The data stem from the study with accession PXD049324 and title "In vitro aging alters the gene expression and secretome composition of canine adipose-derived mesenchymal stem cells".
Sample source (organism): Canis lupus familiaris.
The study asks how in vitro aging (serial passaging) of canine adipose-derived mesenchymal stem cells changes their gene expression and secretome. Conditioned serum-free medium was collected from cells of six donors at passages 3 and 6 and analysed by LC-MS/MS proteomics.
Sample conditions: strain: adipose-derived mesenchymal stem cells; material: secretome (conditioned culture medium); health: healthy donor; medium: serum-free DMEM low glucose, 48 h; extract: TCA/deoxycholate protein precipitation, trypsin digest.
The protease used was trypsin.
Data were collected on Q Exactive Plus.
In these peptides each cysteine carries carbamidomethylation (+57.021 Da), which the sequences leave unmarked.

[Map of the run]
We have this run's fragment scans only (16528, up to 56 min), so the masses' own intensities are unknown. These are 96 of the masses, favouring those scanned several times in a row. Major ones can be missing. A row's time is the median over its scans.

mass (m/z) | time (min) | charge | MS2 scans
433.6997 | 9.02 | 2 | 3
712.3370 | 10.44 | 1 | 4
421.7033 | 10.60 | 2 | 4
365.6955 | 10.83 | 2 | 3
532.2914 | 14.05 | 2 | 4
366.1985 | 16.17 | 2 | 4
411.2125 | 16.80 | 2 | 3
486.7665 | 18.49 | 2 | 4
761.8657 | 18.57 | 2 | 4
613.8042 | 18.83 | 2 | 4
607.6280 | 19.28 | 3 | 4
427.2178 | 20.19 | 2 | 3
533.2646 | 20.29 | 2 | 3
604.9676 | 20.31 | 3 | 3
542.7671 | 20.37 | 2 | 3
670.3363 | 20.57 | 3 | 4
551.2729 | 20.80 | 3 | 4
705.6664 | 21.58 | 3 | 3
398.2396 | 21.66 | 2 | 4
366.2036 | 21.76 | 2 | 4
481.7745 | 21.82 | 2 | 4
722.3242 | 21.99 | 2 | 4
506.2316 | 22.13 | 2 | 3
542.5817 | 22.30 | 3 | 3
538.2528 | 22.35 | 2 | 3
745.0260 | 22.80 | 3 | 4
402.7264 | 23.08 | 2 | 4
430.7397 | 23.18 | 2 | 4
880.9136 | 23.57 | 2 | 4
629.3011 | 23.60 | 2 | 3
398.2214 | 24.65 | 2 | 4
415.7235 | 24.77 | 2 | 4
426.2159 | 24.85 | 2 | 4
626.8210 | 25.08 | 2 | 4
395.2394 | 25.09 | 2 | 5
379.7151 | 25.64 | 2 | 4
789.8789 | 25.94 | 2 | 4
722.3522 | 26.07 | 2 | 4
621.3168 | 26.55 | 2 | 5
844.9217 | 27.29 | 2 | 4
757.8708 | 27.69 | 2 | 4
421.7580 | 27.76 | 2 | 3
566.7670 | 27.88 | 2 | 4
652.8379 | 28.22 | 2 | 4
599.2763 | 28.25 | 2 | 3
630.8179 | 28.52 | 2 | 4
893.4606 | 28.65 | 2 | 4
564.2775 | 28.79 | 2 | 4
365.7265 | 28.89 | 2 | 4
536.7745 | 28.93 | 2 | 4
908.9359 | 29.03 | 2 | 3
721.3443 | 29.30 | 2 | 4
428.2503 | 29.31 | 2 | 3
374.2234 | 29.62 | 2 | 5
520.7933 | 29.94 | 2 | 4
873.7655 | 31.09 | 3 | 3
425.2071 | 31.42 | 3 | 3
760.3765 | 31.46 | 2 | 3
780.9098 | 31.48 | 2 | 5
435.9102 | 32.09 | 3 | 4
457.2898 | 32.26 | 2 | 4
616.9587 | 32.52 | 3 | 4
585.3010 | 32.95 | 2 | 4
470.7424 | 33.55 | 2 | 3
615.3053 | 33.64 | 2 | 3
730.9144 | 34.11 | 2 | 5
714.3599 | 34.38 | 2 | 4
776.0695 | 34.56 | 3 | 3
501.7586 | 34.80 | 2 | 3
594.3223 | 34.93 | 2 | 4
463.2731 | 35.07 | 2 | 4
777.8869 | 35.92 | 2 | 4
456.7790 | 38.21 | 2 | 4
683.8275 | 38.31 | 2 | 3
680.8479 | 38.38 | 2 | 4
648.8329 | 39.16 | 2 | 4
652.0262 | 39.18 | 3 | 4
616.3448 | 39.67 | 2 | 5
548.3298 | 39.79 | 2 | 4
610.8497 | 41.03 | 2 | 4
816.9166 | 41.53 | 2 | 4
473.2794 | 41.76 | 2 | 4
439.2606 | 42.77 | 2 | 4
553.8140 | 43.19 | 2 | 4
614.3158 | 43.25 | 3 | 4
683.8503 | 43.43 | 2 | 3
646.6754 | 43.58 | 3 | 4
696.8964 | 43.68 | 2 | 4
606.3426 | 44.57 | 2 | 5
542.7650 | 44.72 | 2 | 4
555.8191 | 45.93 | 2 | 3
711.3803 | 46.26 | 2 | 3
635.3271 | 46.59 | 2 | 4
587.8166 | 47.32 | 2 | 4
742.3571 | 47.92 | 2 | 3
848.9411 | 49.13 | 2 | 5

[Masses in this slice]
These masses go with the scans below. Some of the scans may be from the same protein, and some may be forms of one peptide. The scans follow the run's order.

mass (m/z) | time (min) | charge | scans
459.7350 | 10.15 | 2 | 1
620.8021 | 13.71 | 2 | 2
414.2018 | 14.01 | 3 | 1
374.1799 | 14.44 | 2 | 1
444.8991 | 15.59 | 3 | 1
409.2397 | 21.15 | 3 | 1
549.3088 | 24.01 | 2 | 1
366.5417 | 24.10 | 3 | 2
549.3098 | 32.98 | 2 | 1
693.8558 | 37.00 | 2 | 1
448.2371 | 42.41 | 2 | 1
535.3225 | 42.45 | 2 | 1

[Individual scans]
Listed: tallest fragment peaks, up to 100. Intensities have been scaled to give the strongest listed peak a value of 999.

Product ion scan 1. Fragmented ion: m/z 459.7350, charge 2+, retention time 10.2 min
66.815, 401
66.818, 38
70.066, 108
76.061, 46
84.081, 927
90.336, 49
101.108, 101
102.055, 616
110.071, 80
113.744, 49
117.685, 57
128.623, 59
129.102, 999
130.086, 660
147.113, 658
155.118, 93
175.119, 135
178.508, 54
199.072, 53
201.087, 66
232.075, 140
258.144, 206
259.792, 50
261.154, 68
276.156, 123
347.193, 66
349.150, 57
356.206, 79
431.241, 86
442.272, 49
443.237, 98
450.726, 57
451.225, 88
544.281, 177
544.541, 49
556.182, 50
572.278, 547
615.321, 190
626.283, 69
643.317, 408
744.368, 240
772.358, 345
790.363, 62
Annotated peaks:
129.102,y(1)-H2O
84.081,imm. K-NH3
130.086,y(1)-NH3
147.113,y(1)
102.055,imm. E
572.278,b(5)
643.317,b(6)
772.358,b(7)
744.368,a(7)
258.144,y(2)-H2O
615.321,a(6)
544.281,a(5)
276.156,y(2)
101.108,imm. K
443.237,b(4)
451.225,parent-NH3++
356.206,b(3)
347.193,y(3)
450.726,parent-H2O++
Candidate: RAQSEAEK
Certainty: very strong, 99%
Protein: Moesin (MSN, A0A8C0NFX2)

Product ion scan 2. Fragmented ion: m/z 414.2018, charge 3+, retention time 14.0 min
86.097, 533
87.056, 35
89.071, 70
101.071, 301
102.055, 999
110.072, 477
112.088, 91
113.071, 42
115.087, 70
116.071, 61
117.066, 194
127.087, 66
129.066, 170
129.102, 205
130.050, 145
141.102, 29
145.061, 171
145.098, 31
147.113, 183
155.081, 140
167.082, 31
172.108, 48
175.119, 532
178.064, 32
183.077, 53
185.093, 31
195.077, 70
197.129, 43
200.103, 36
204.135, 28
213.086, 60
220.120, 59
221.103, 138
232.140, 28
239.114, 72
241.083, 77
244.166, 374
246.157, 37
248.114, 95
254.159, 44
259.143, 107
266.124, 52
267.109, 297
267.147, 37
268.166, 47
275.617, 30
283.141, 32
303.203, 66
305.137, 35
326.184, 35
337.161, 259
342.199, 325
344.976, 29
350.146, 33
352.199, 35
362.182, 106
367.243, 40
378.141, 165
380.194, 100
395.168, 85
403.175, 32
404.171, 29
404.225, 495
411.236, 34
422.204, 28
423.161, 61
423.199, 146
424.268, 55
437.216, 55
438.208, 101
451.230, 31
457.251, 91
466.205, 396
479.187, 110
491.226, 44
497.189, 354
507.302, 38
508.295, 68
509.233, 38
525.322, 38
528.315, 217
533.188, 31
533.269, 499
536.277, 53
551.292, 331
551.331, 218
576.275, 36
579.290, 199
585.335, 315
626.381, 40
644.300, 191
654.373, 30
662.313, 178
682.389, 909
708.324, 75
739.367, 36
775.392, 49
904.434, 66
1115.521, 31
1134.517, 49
Annotated peaks:
102.055,imm. E
86.097,imm. L/I
175.119,y(1)
533.269,y(4)
404.225,y(3)
110.072,imm. H
466.205,b(4)
551.292,a(5)
101.071,imm. Q
337.161,b(3)
579.290,b(5)
644.300,y(5)-H2O
662.313,y(5)
259.143,y(2)-NH3
362.182,internal HEL-H2O
438.208,a(4)
380.194,internal HEL
112.088,imm. R-NH3
395.168,internal QHE
708.324,b(6)
904.434,y(7)
183.077,b(2)-NH3
775.392,y(6)
172.108,a(2)
509.233,internal HELE
200.103,b(2)
576.275,y(9)-H2O++
Candidate: AQHELEEQTR
Certainty: very strong, 99%
Protein: Moesin (MSN, A0A8C0NFX2)

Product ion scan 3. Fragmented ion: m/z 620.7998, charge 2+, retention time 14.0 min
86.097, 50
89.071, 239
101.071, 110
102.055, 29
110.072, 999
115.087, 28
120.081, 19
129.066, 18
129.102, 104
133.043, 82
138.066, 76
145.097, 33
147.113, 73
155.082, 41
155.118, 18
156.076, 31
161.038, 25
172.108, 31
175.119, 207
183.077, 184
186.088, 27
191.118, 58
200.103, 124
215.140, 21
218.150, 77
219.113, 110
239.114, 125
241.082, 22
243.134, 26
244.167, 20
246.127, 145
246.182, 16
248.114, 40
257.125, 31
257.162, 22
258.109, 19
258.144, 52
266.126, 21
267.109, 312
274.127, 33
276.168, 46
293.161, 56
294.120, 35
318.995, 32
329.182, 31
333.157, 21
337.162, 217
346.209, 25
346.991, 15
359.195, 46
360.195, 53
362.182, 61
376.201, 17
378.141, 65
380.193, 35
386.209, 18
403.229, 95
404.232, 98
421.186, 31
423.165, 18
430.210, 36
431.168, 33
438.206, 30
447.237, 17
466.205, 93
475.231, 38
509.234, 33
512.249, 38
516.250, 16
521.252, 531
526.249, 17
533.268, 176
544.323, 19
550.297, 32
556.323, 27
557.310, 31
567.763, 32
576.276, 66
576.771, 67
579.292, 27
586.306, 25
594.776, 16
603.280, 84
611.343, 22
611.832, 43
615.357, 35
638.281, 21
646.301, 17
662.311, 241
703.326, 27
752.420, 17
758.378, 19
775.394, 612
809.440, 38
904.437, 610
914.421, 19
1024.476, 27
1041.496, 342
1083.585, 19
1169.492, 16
Same neutral mass as scan 2, in a different charge state and at about the same time. Recurring here: scan 2's b(3), b(4), b(5), y(1), y(4), y(5), y(6) and y(7).
Annotated peaks:
110.072,imm. H
775.394,y(6)
904.437,y(7)
521.252,y(8)++
1041.496,y(8)
267.109,internal HE
662.311,y(5)
337.162,b(3)
175.119,y(1)
183.077,b(2)-NH3
533.268,y(4)
239.114,internal HE-CO
200.103,b(2)
101.071,imm. Q
466.205,b(4)
576.771,y(9)-NH3++
576.276,y(9)-H2O++
362.182,internal HEL-H2O
86.097,imm. L/I
276.168,y(2)
512.249,y(8)-H2O++
380.193,internal HEL
509.234,internal HELE
172.108,a(2)
102.055,imm. E
579.292,b(5)
1024.476,y(8)-NH3
243.134,internal EL
215.140,internal EL-CO
266.126,internal QH
258.109,internal EQ
Candidate: AQHELEEQTR
Certainty: very strong, 99%
Protein: Moesin (MSN, A0A8C0NFX2)

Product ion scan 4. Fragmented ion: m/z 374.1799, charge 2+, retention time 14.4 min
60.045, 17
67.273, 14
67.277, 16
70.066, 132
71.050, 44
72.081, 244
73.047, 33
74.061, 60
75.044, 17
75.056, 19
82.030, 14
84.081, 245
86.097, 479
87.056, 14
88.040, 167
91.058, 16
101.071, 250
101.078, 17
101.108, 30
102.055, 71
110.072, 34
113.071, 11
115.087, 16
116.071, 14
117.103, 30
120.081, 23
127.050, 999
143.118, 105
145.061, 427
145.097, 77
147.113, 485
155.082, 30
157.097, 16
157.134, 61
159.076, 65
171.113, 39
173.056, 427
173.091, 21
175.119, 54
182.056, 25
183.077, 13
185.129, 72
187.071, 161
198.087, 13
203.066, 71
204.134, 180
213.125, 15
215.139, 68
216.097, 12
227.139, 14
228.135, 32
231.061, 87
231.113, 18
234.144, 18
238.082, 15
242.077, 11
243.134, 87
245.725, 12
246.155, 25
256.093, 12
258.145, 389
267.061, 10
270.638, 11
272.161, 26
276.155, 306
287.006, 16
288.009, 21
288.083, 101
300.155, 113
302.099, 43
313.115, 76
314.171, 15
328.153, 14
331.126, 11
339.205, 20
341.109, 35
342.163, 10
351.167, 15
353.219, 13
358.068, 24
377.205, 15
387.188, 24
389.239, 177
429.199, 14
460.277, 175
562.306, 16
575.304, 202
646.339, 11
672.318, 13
Annotated peaks:
147.113,y(1)
86.097,imm. L/I
145.061,a(2)
173.056,b(2)
258.145,y(2)-H2O
276.155,y(2)
84.081,imm. K-NH3
575.304,y(5)
389.239,y(3)
460.277,y(4)
88.040,imm. D
187.071,internal DA
300.155,internal DAL
288.083,b(3)
231.061,internal DD
243.134,internal LE
185.129,internal AL
102.055,imm. E
203.066,internal DD-CO
215.139,internal LE-CO
159.076,internal DA-CO
157.134,internal AL-CO
302.099,internal DDA
341.109,b(4)-H2O
101.108,imm. K
314.171,internal ALE
429.199,internal DALE
672.318,y(6)-H2O
Candidate: GDDALEK
Certainty: strong, 95%
Protein: Phosphoserine aminotransferase (PSAT1, A0A8P0S7H0)

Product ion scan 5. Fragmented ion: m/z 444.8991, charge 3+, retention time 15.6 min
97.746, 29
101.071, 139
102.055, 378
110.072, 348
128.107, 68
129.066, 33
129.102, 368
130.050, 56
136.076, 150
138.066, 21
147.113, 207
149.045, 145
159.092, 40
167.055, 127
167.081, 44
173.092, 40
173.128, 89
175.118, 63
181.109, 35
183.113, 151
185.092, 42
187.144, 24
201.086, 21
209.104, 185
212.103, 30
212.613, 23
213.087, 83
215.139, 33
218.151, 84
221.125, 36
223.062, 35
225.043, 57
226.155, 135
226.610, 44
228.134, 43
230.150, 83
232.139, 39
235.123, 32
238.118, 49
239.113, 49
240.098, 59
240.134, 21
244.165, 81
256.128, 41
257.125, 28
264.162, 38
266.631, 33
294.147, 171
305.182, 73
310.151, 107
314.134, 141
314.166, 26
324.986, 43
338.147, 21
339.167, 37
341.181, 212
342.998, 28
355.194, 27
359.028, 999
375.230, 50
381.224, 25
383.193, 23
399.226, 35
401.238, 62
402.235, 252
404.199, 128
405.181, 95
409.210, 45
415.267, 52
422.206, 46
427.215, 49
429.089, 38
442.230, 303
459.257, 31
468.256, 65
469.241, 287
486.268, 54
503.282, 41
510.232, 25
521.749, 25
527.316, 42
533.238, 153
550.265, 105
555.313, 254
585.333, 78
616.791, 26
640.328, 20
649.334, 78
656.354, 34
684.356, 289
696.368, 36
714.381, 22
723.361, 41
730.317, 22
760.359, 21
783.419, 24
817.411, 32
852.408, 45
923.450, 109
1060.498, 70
Annotated peaks:
102.055,imm. E
129.102,y(1)-H2O
442.230,b(4)
684.356,b(6)
555.313,b(5)
341.181,b(3)
147.113,y(1)
294.147,y(2)
533.238,y(4)-NH3
314.134,internal PDT
101.071,imm. Q
226.155,b(2)
404.199,y(3)-H2O
550.265,y(4)
405.181,y(3)-NH3
230.150,y(2)-CH4SO
649.334,y(5)
585.333,y(5)-CH4SO
486.268,y(4)-CH4SO
422.206,y(3)
527.316,a(5)
783.419,b(7)
212.613,b(4)-H2O++
714.381,y(6)-CH4SO
760.359,y(6)-H2O
Candidate: KPDTIEVQQM[Oxidation]K
Certainty: very strong, 99%
Protein: Moesin (MSN, A0A8C0NFX2)

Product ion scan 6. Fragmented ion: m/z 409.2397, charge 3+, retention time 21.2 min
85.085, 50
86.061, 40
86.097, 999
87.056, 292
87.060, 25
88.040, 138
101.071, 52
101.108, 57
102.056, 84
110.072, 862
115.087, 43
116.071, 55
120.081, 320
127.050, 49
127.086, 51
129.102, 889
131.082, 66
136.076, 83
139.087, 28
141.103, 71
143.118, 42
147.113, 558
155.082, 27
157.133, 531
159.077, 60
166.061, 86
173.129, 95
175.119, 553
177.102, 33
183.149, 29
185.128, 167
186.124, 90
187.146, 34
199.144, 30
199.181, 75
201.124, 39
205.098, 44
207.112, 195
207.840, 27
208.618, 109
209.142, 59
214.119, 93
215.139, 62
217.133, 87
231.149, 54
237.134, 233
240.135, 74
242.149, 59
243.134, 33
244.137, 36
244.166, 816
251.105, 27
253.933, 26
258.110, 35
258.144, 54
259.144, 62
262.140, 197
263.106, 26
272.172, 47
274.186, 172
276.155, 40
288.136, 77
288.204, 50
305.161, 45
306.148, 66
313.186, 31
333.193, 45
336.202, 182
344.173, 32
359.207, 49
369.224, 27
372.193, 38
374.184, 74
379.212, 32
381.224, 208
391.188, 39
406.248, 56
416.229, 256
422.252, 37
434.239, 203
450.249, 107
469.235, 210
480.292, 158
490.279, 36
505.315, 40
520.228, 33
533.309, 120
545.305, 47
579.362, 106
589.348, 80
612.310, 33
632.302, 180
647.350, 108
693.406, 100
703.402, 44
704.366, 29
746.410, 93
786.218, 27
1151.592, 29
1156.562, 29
Annotated peaks:
129.102,y(1)-H2O
110.072,imm. H
244.166,y(2)
147.113,y(1)
120.081,imm. F
87.056,imm. N
416.229,b(4)-H2O
381.224,y(3)
434.239,b(4)
336.202,internal VVH
480.292,y(4)
533.309,b(5)
208.618,b(4)-H2O++
647.350,b(6)
450.249,internal NVVH
579.362,y(5)
693.406,y(6)
746.410,b(7)
240.135,internal GTV-H2O
259.144,b(2)-NH3
101.108,a(1)
406.248,a(4)
258.144,internal GTV
333.193,b(3)
505.315,a(5)
313.186,internal VNV
Candidate: KFGTVNVVHPK
Certainty: very strong, 99%
Protein: Phosphoserine aminotransferase (PSAT1, A0A8P0S7H0)

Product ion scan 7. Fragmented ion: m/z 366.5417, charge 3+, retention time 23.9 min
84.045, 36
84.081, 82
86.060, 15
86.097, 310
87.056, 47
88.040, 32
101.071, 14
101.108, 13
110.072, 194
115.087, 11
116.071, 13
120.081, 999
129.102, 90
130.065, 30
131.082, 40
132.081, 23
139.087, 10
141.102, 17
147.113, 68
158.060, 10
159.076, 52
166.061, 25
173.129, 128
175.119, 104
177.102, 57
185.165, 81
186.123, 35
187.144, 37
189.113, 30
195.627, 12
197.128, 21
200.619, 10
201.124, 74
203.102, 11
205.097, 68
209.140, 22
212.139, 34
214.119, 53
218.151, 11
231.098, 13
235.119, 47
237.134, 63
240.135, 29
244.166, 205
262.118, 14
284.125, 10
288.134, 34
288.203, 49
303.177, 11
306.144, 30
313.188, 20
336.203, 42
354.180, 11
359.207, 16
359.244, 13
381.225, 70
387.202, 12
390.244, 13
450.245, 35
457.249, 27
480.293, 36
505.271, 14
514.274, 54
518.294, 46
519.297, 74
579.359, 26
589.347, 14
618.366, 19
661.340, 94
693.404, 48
Compared with scan 6, this peptide measures about 128.09 Da lighter. Shared peaks include that scan's y(1), y(2), y(3), y(4), y(5) and y(6). Shifted by that mass: scan 6's b(3) to 205.097 (b(2) here), b(4) to 306.144 (b(3) here).
Annotated peaks:
120.081,imm. F
244.166,y(2)
110.072,imm. H
173.129,internal TV-CO
129.102,y(1)-H2O
84.081,imm. K-NH3
201.124,internal TV
381.225,y(3)
147.113,y(1)
205.097,b(2)
237.134,internal VH
177.102,a(2)
214.119,internal VN
159.076,internal GT
693.404,y(6)
87.056,imm. N
235.119,internal HP
336.203,internal VVH
131.082,internal GT-CO
480.293,y(4)
450.245,internal NVVH
186.123,internal VN-CO
288.134,b(3)-H2O
306.144,b(3)
579.359,y(5)
209.140,internal VH-CO
313.188,internal VNV
101.108,imm. K
387.202,b(4)-H2O
Candidate: FGTVNVVHPK
Certainty: very strong, 99%
Protein: Phosphoserine aminotransferase (PSAT1, A0A8P0S7H0)

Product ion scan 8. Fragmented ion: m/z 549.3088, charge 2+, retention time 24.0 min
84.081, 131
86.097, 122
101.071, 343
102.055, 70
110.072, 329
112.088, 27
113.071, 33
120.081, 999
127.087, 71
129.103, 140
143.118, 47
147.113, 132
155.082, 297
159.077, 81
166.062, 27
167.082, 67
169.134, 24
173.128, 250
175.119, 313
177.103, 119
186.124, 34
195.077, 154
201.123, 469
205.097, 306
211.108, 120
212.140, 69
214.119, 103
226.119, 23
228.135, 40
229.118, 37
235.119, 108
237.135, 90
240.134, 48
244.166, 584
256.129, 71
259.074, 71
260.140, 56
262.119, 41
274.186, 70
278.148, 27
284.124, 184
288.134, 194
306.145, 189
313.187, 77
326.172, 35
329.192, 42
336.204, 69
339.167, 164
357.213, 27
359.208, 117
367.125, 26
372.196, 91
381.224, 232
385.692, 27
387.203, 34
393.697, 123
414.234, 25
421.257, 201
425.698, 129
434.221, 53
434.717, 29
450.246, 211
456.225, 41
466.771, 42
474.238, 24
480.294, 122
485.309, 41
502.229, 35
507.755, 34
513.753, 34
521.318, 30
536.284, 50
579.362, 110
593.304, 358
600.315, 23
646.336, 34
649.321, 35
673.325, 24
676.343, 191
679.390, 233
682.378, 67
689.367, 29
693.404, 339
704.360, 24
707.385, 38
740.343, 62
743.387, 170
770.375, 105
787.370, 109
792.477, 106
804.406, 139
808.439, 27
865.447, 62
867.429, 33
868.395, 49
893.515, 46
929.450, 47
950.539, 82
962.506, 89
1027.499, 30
The same neutral mass as scan 7, at another charge and at about the same time. Shared peaks include that scan's b(2), b(3), y(1), y(2), y(3), y(4), y(5) and y(6).
Annotated peaks:
120.081,imm. F
244.166,y(2)
693.404,y(6)
110.072,imm. H
205.097,b(2)
381.224,y(3)
450.246,internal NVVH
288.134,b(3)-H2O
306.145,b(3)
129.103,y(1)-H2O
147.113,y(1)
84.081,imm. K-NH3
480.294,y(4)
177.103,a(2)
579.362,y(5)
792.477,y(7)
950.539,y(9)
313.187,internal VNV
336.204,internal VVH
893.515,y(8)
466.771,y(9)-H2O++
502.229,b(5)-NH3
387.203,b(4)-H2O
278.148,a(3)
414.234,internal TVNV
600.315,b(6)-H2O
Candidate: FGTVNVVHPK
Certainty: very strong, 99%
Protein: Phosphoserine aminotransferase (PSAT1, A0A8P0S7H0)
Probably co-isolated: EVQM[Oxidation]GDFVR, charge 2, m/z 548.76; its peaks: y(1) 175.119, b(2) 229.118, y(2) 274.186, y(3) 421.257, y(4) 536.284, y(5) 593.304, y(6) 740.343, y(7) 868.395

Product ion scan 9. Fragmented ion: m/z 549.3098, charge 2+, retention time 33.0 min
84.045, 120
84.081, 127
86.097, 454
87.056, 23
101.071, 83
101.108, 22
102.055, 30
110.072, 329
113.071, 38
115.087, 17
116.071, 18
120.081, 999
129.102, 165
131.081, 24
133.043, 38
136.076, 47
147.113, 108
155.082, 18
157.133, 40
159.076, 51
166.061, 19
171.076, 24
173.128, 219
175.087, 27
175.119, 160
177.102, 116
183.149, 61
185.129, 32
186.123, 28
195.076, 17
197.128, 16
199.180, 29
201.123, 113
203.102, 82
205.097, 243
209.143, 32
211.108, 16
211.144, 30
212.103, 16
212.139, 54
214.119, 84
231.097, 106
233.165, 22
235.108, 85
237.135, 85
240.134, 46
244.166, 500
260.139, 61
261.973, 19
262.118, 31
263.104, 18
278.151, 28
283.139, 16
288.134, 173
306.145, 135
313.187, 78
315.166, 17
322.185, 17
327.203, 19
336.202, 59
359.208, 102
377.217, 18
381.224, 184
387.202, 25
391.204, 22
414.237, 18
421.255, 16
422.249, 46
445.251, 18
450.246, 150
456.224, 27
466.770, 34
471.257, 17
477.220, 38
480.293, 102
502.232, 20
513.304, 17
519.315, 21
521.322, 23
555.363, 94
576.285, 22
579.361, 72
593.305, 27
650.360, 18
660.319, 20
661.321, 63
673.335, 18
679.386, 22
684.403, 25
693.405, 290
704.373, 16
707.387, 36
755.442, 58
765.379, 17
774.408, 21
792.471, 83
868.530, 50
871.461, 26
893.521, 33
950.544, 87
The same neutral mass as scan 7, at another charge, but 9 min later. The peaks in common include scan 7's b(2), b(3), y(1), y(2), y(3), y(4), y(5) and y(6).
Annotated peaks:
120.081,imm. F
244.166,y(2)
110.072,imm. H
693.405,y(6)
205.097,b(2)
173.128,internal TV-CO
381.224,y(3)
288.134,b(3)-H2O
129.102,y(1)-H2O
450.246,internal NVVH
306.145,b(3)
84.081,imm. K-NH3
177.102,a(2)
201.123,internal TV
147.113,y(1)
480.293,y(4)
950.544,y(9)
237.135,internal VH
214.119,internal VN
792.471,y(7)
313.187,internal VNV
579.361,y(5)
336.202,internal VVH
159.076,internal GT
466.770,y(9)-H2O++
893.521,y(8)
278.151,a(3)
186.123,internal VN-CO
387.202,b(4)-H2O
131.081,internal GT-CO
87.056,imm. N
101.108,imm. K
502.232,b(5)-NH3
414.237,internal TVNV
315.166,internal TVN
Candidate: FGTVNVVHPK
Certainty: very strong, 99%
Protein: Phosphoserine aminotransferase (PSAT1, A0A8P0S7H0)

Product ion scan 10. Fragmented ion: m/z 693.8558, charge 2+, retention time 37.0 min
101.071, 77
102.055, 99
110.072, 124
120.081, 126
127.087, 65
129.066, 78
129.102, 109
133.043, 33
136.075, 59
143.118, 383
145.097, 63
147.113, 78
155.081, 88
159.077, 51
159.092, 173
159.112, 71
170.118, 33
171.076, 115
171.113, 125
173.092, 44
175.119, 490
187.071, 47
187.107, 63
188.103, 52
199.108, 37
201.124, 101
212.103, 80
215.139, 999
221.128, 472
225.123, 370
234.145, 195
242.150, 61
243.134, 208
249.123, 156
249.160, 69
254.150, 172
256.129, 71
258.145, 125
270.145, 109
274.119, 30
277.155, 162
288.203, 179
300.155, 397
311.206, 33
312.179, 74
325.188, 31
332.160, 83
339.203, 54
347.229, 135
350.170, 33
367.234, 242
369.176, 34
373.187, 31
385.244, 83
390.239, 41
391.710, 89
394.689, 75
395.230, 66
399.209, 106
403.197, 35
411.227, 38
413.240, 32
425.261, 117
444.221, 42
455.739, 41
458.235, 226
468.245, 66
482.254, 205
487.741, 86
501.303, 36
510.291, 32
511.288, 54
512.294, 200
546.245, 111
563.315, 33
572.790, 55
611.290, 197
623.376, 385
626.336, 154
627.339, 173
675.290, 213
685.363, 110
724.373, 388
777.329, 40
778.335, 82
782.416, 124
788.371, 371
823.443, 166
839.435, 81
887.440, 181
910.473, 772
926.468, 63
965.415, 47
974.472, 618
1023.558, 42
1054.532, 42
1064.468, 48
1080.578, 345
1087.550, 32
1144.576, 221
Annotated peaks:
215.139,a(2)
910.473,y(8)-CH4SO
974.472,y(8)
175.119,y(1)
300.155,b(3)
724.373,y(6)-CH4SO
788.371,y(6)
225.123,b(2)-H2O
1080.578,y(10)-CH4SO
1144.576,y(10)
675.290,y(5)
243.134,b(2)
611.290,y(5)-CH4SO
887.440,y(7)
823.443,y(7)-CH4SO
258.145,internal GIS
110.072,imm. H
546.245,y(4)
399.209,y(3)
102.055,a(1)
487.741,y(8)++
385.244,a(4)
394.689,y(6)++
312.179,y(2)
395.230,b(4)-H2O
572.790,y(10)++
444.221,y(7)++
1023.558,y(9)-CH4SO
455.739,y(8)-CH4SO++
1087.550,y(9)
413.240,b(4)
Candidate: EIGISVLEM[Oxidation]SHR
Certainty: very strong, 99%
Protein: Phosphoserine aminotransferase (PSAT1, A0A8P0S7H0)

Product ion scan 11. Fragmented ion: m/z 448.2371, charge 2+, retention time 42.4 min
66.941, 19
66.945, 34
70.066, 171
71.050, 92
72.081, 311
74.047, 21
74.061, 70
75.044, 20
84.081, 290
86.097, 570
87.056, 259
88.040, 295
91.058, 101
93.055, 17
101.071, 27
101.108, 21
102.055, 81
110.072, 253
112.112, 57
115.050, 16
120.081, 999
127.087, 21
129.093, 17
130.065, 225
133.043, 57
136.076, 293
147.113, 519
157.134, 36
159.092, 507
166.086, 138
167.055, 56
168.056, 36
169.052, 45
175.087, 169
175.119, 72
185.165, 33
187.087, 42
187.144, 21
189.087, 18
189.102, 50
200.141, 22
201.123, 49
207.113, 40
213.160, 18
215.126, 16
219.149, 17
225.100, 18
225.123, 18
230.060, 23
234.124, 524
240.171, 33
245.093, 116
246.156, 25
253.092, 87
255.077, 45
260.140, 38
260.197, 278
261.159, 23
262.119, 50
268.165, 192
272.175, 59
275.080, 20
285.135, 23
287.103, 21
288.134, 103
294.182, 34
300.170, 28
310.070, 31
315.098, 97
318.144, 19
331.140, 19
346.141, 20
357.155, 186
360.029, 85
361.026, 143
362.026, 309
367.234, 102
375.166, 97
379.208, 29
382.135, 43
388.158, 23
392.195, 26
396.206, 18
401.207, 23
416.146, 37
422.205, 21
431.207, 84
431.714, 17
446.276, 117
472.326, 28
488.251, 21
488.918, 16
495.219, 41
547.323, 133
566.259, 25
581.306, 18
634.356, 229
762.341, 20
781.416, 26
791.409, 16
Annotated peaks:
120.081,imm. F
86.097,imm. L/I
234.124,a(2)
147.113,y(1)
159.092,imm. W
84.081,imm. K-NH3
260.197,y(2)
87.056,a(1)
634.356,y(5)
357.155,internal STW-H2O
547.323,y(4)
446.276,y(3)
245.093,b(2)-NH3
288.134,internal TW
375.166,internal STW
74.061,imm. T
272.175,internal WL-CO
262.119,b(2)
260.140,internal TW-CO
300.170,internal WL
101.108,imm. K
488.251,internal STWL
331.140,b(3)-H2O
189.087,internal ST
Candidate: NFSTWLK
Certainty: very strong, 99%
Protein: Moesin (MSN, A0A8C0NFX2)

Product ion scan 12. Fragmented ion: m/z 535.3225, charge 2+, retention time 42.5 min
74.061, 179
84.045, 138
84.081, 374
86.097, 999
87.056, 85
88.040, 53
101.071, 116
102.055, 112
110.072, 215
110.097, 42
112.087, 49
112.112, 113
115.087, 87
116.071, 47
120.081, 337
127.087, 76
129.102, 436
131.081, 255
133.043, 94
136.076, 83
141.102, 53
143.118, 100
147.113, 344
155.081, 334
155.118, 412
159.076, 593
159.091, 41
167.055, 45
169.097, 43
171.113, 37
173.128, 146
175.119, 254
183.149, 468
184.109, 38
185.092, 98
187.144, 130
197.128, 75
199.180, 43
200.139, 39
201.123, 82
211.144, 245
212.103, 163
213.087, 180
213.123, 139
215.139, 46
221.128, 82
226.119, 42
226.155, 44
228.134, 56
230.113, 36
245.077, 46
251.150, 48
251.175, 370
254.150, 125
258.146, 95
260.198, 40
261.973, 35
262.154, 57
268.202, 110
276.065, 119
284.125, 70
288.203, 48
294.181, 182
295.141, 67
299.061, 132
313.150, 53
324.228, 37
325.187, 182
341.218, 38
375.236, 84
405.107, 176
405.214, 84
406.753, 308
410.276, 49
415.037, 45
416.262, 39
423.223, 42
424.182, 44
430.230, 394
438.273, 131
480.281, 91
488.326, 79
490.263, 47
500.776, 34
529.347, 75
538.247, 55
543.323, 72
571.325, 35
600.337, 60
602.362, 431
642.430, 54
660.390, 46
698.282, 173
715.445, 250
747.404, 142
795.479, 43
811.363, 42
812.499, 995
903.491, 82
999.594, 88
Annotated peaks:
86.097,imm. L/I
812.499,y(7)
159.076,b(2)
602.362,y(5)
406.753,y(7)++
131.081,a(2)
175.119,y(1)
715.445,y(6)
325.187,internal PLN
438.273,internal PLNL
258.146,b(3)
87.056,imm. N
375.236,y(3)
488.326,y(4)
262.154,y(2)
112.087,imm. R-NH3
795.479,y(7)-NH3
341.218,internal LNL
Candidate: SAVPLNLISR
Certainty: very strong, 99%
Protein: Phosphoserine aminotransferase (PSAT1, A0A8P0S7H0)

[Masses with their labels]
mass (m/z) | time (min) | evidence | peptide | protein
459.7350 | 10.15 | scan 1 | RAQSEAEK | MSN
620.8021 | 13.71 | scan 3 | AQHELEEQTR | MSN
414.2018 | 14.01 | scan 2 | AQHELEEQTR | MSN
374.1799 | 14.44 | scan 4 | GDDALEK | PSAT1
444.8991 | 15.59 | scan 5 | KPDTIEVQQM[Oxidation]K | MSN
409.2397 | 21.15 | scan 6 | KFGTVNVVHPK | PSAT1
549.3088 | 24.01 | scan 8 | FGTVNVVHPK | PSAT1
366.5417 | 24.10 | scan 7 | FGTVNVVHPK | PSAT1
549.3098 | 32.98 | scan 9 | FGTVNVVHPK | PSAT1
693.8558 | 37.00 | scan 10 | EIGISVLEM[Oxidation]SHR | PSAT1
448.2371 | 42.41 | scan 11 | NFSTWLK | MSN
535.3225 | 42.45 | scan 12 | SAVPLNLISR | PSAT1

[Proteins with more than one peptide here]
- Scans 1, 2, 3, 5 and 11: 4 peptides of Moesin (MSN, A0A8C0NFX2). These scans cover residues 70-76, 312-322, 377-386 and 397-404 of its 593 residues.
- Scans 4, 6, 7, 8, 9, 10 and 12: 5 peptides of Phosphoserine aminotransferase (PSAT1, A0A8P0S7H0). These scans cover residues 98-109, 148-157, 181-191 and 376-382 of its 434 residues.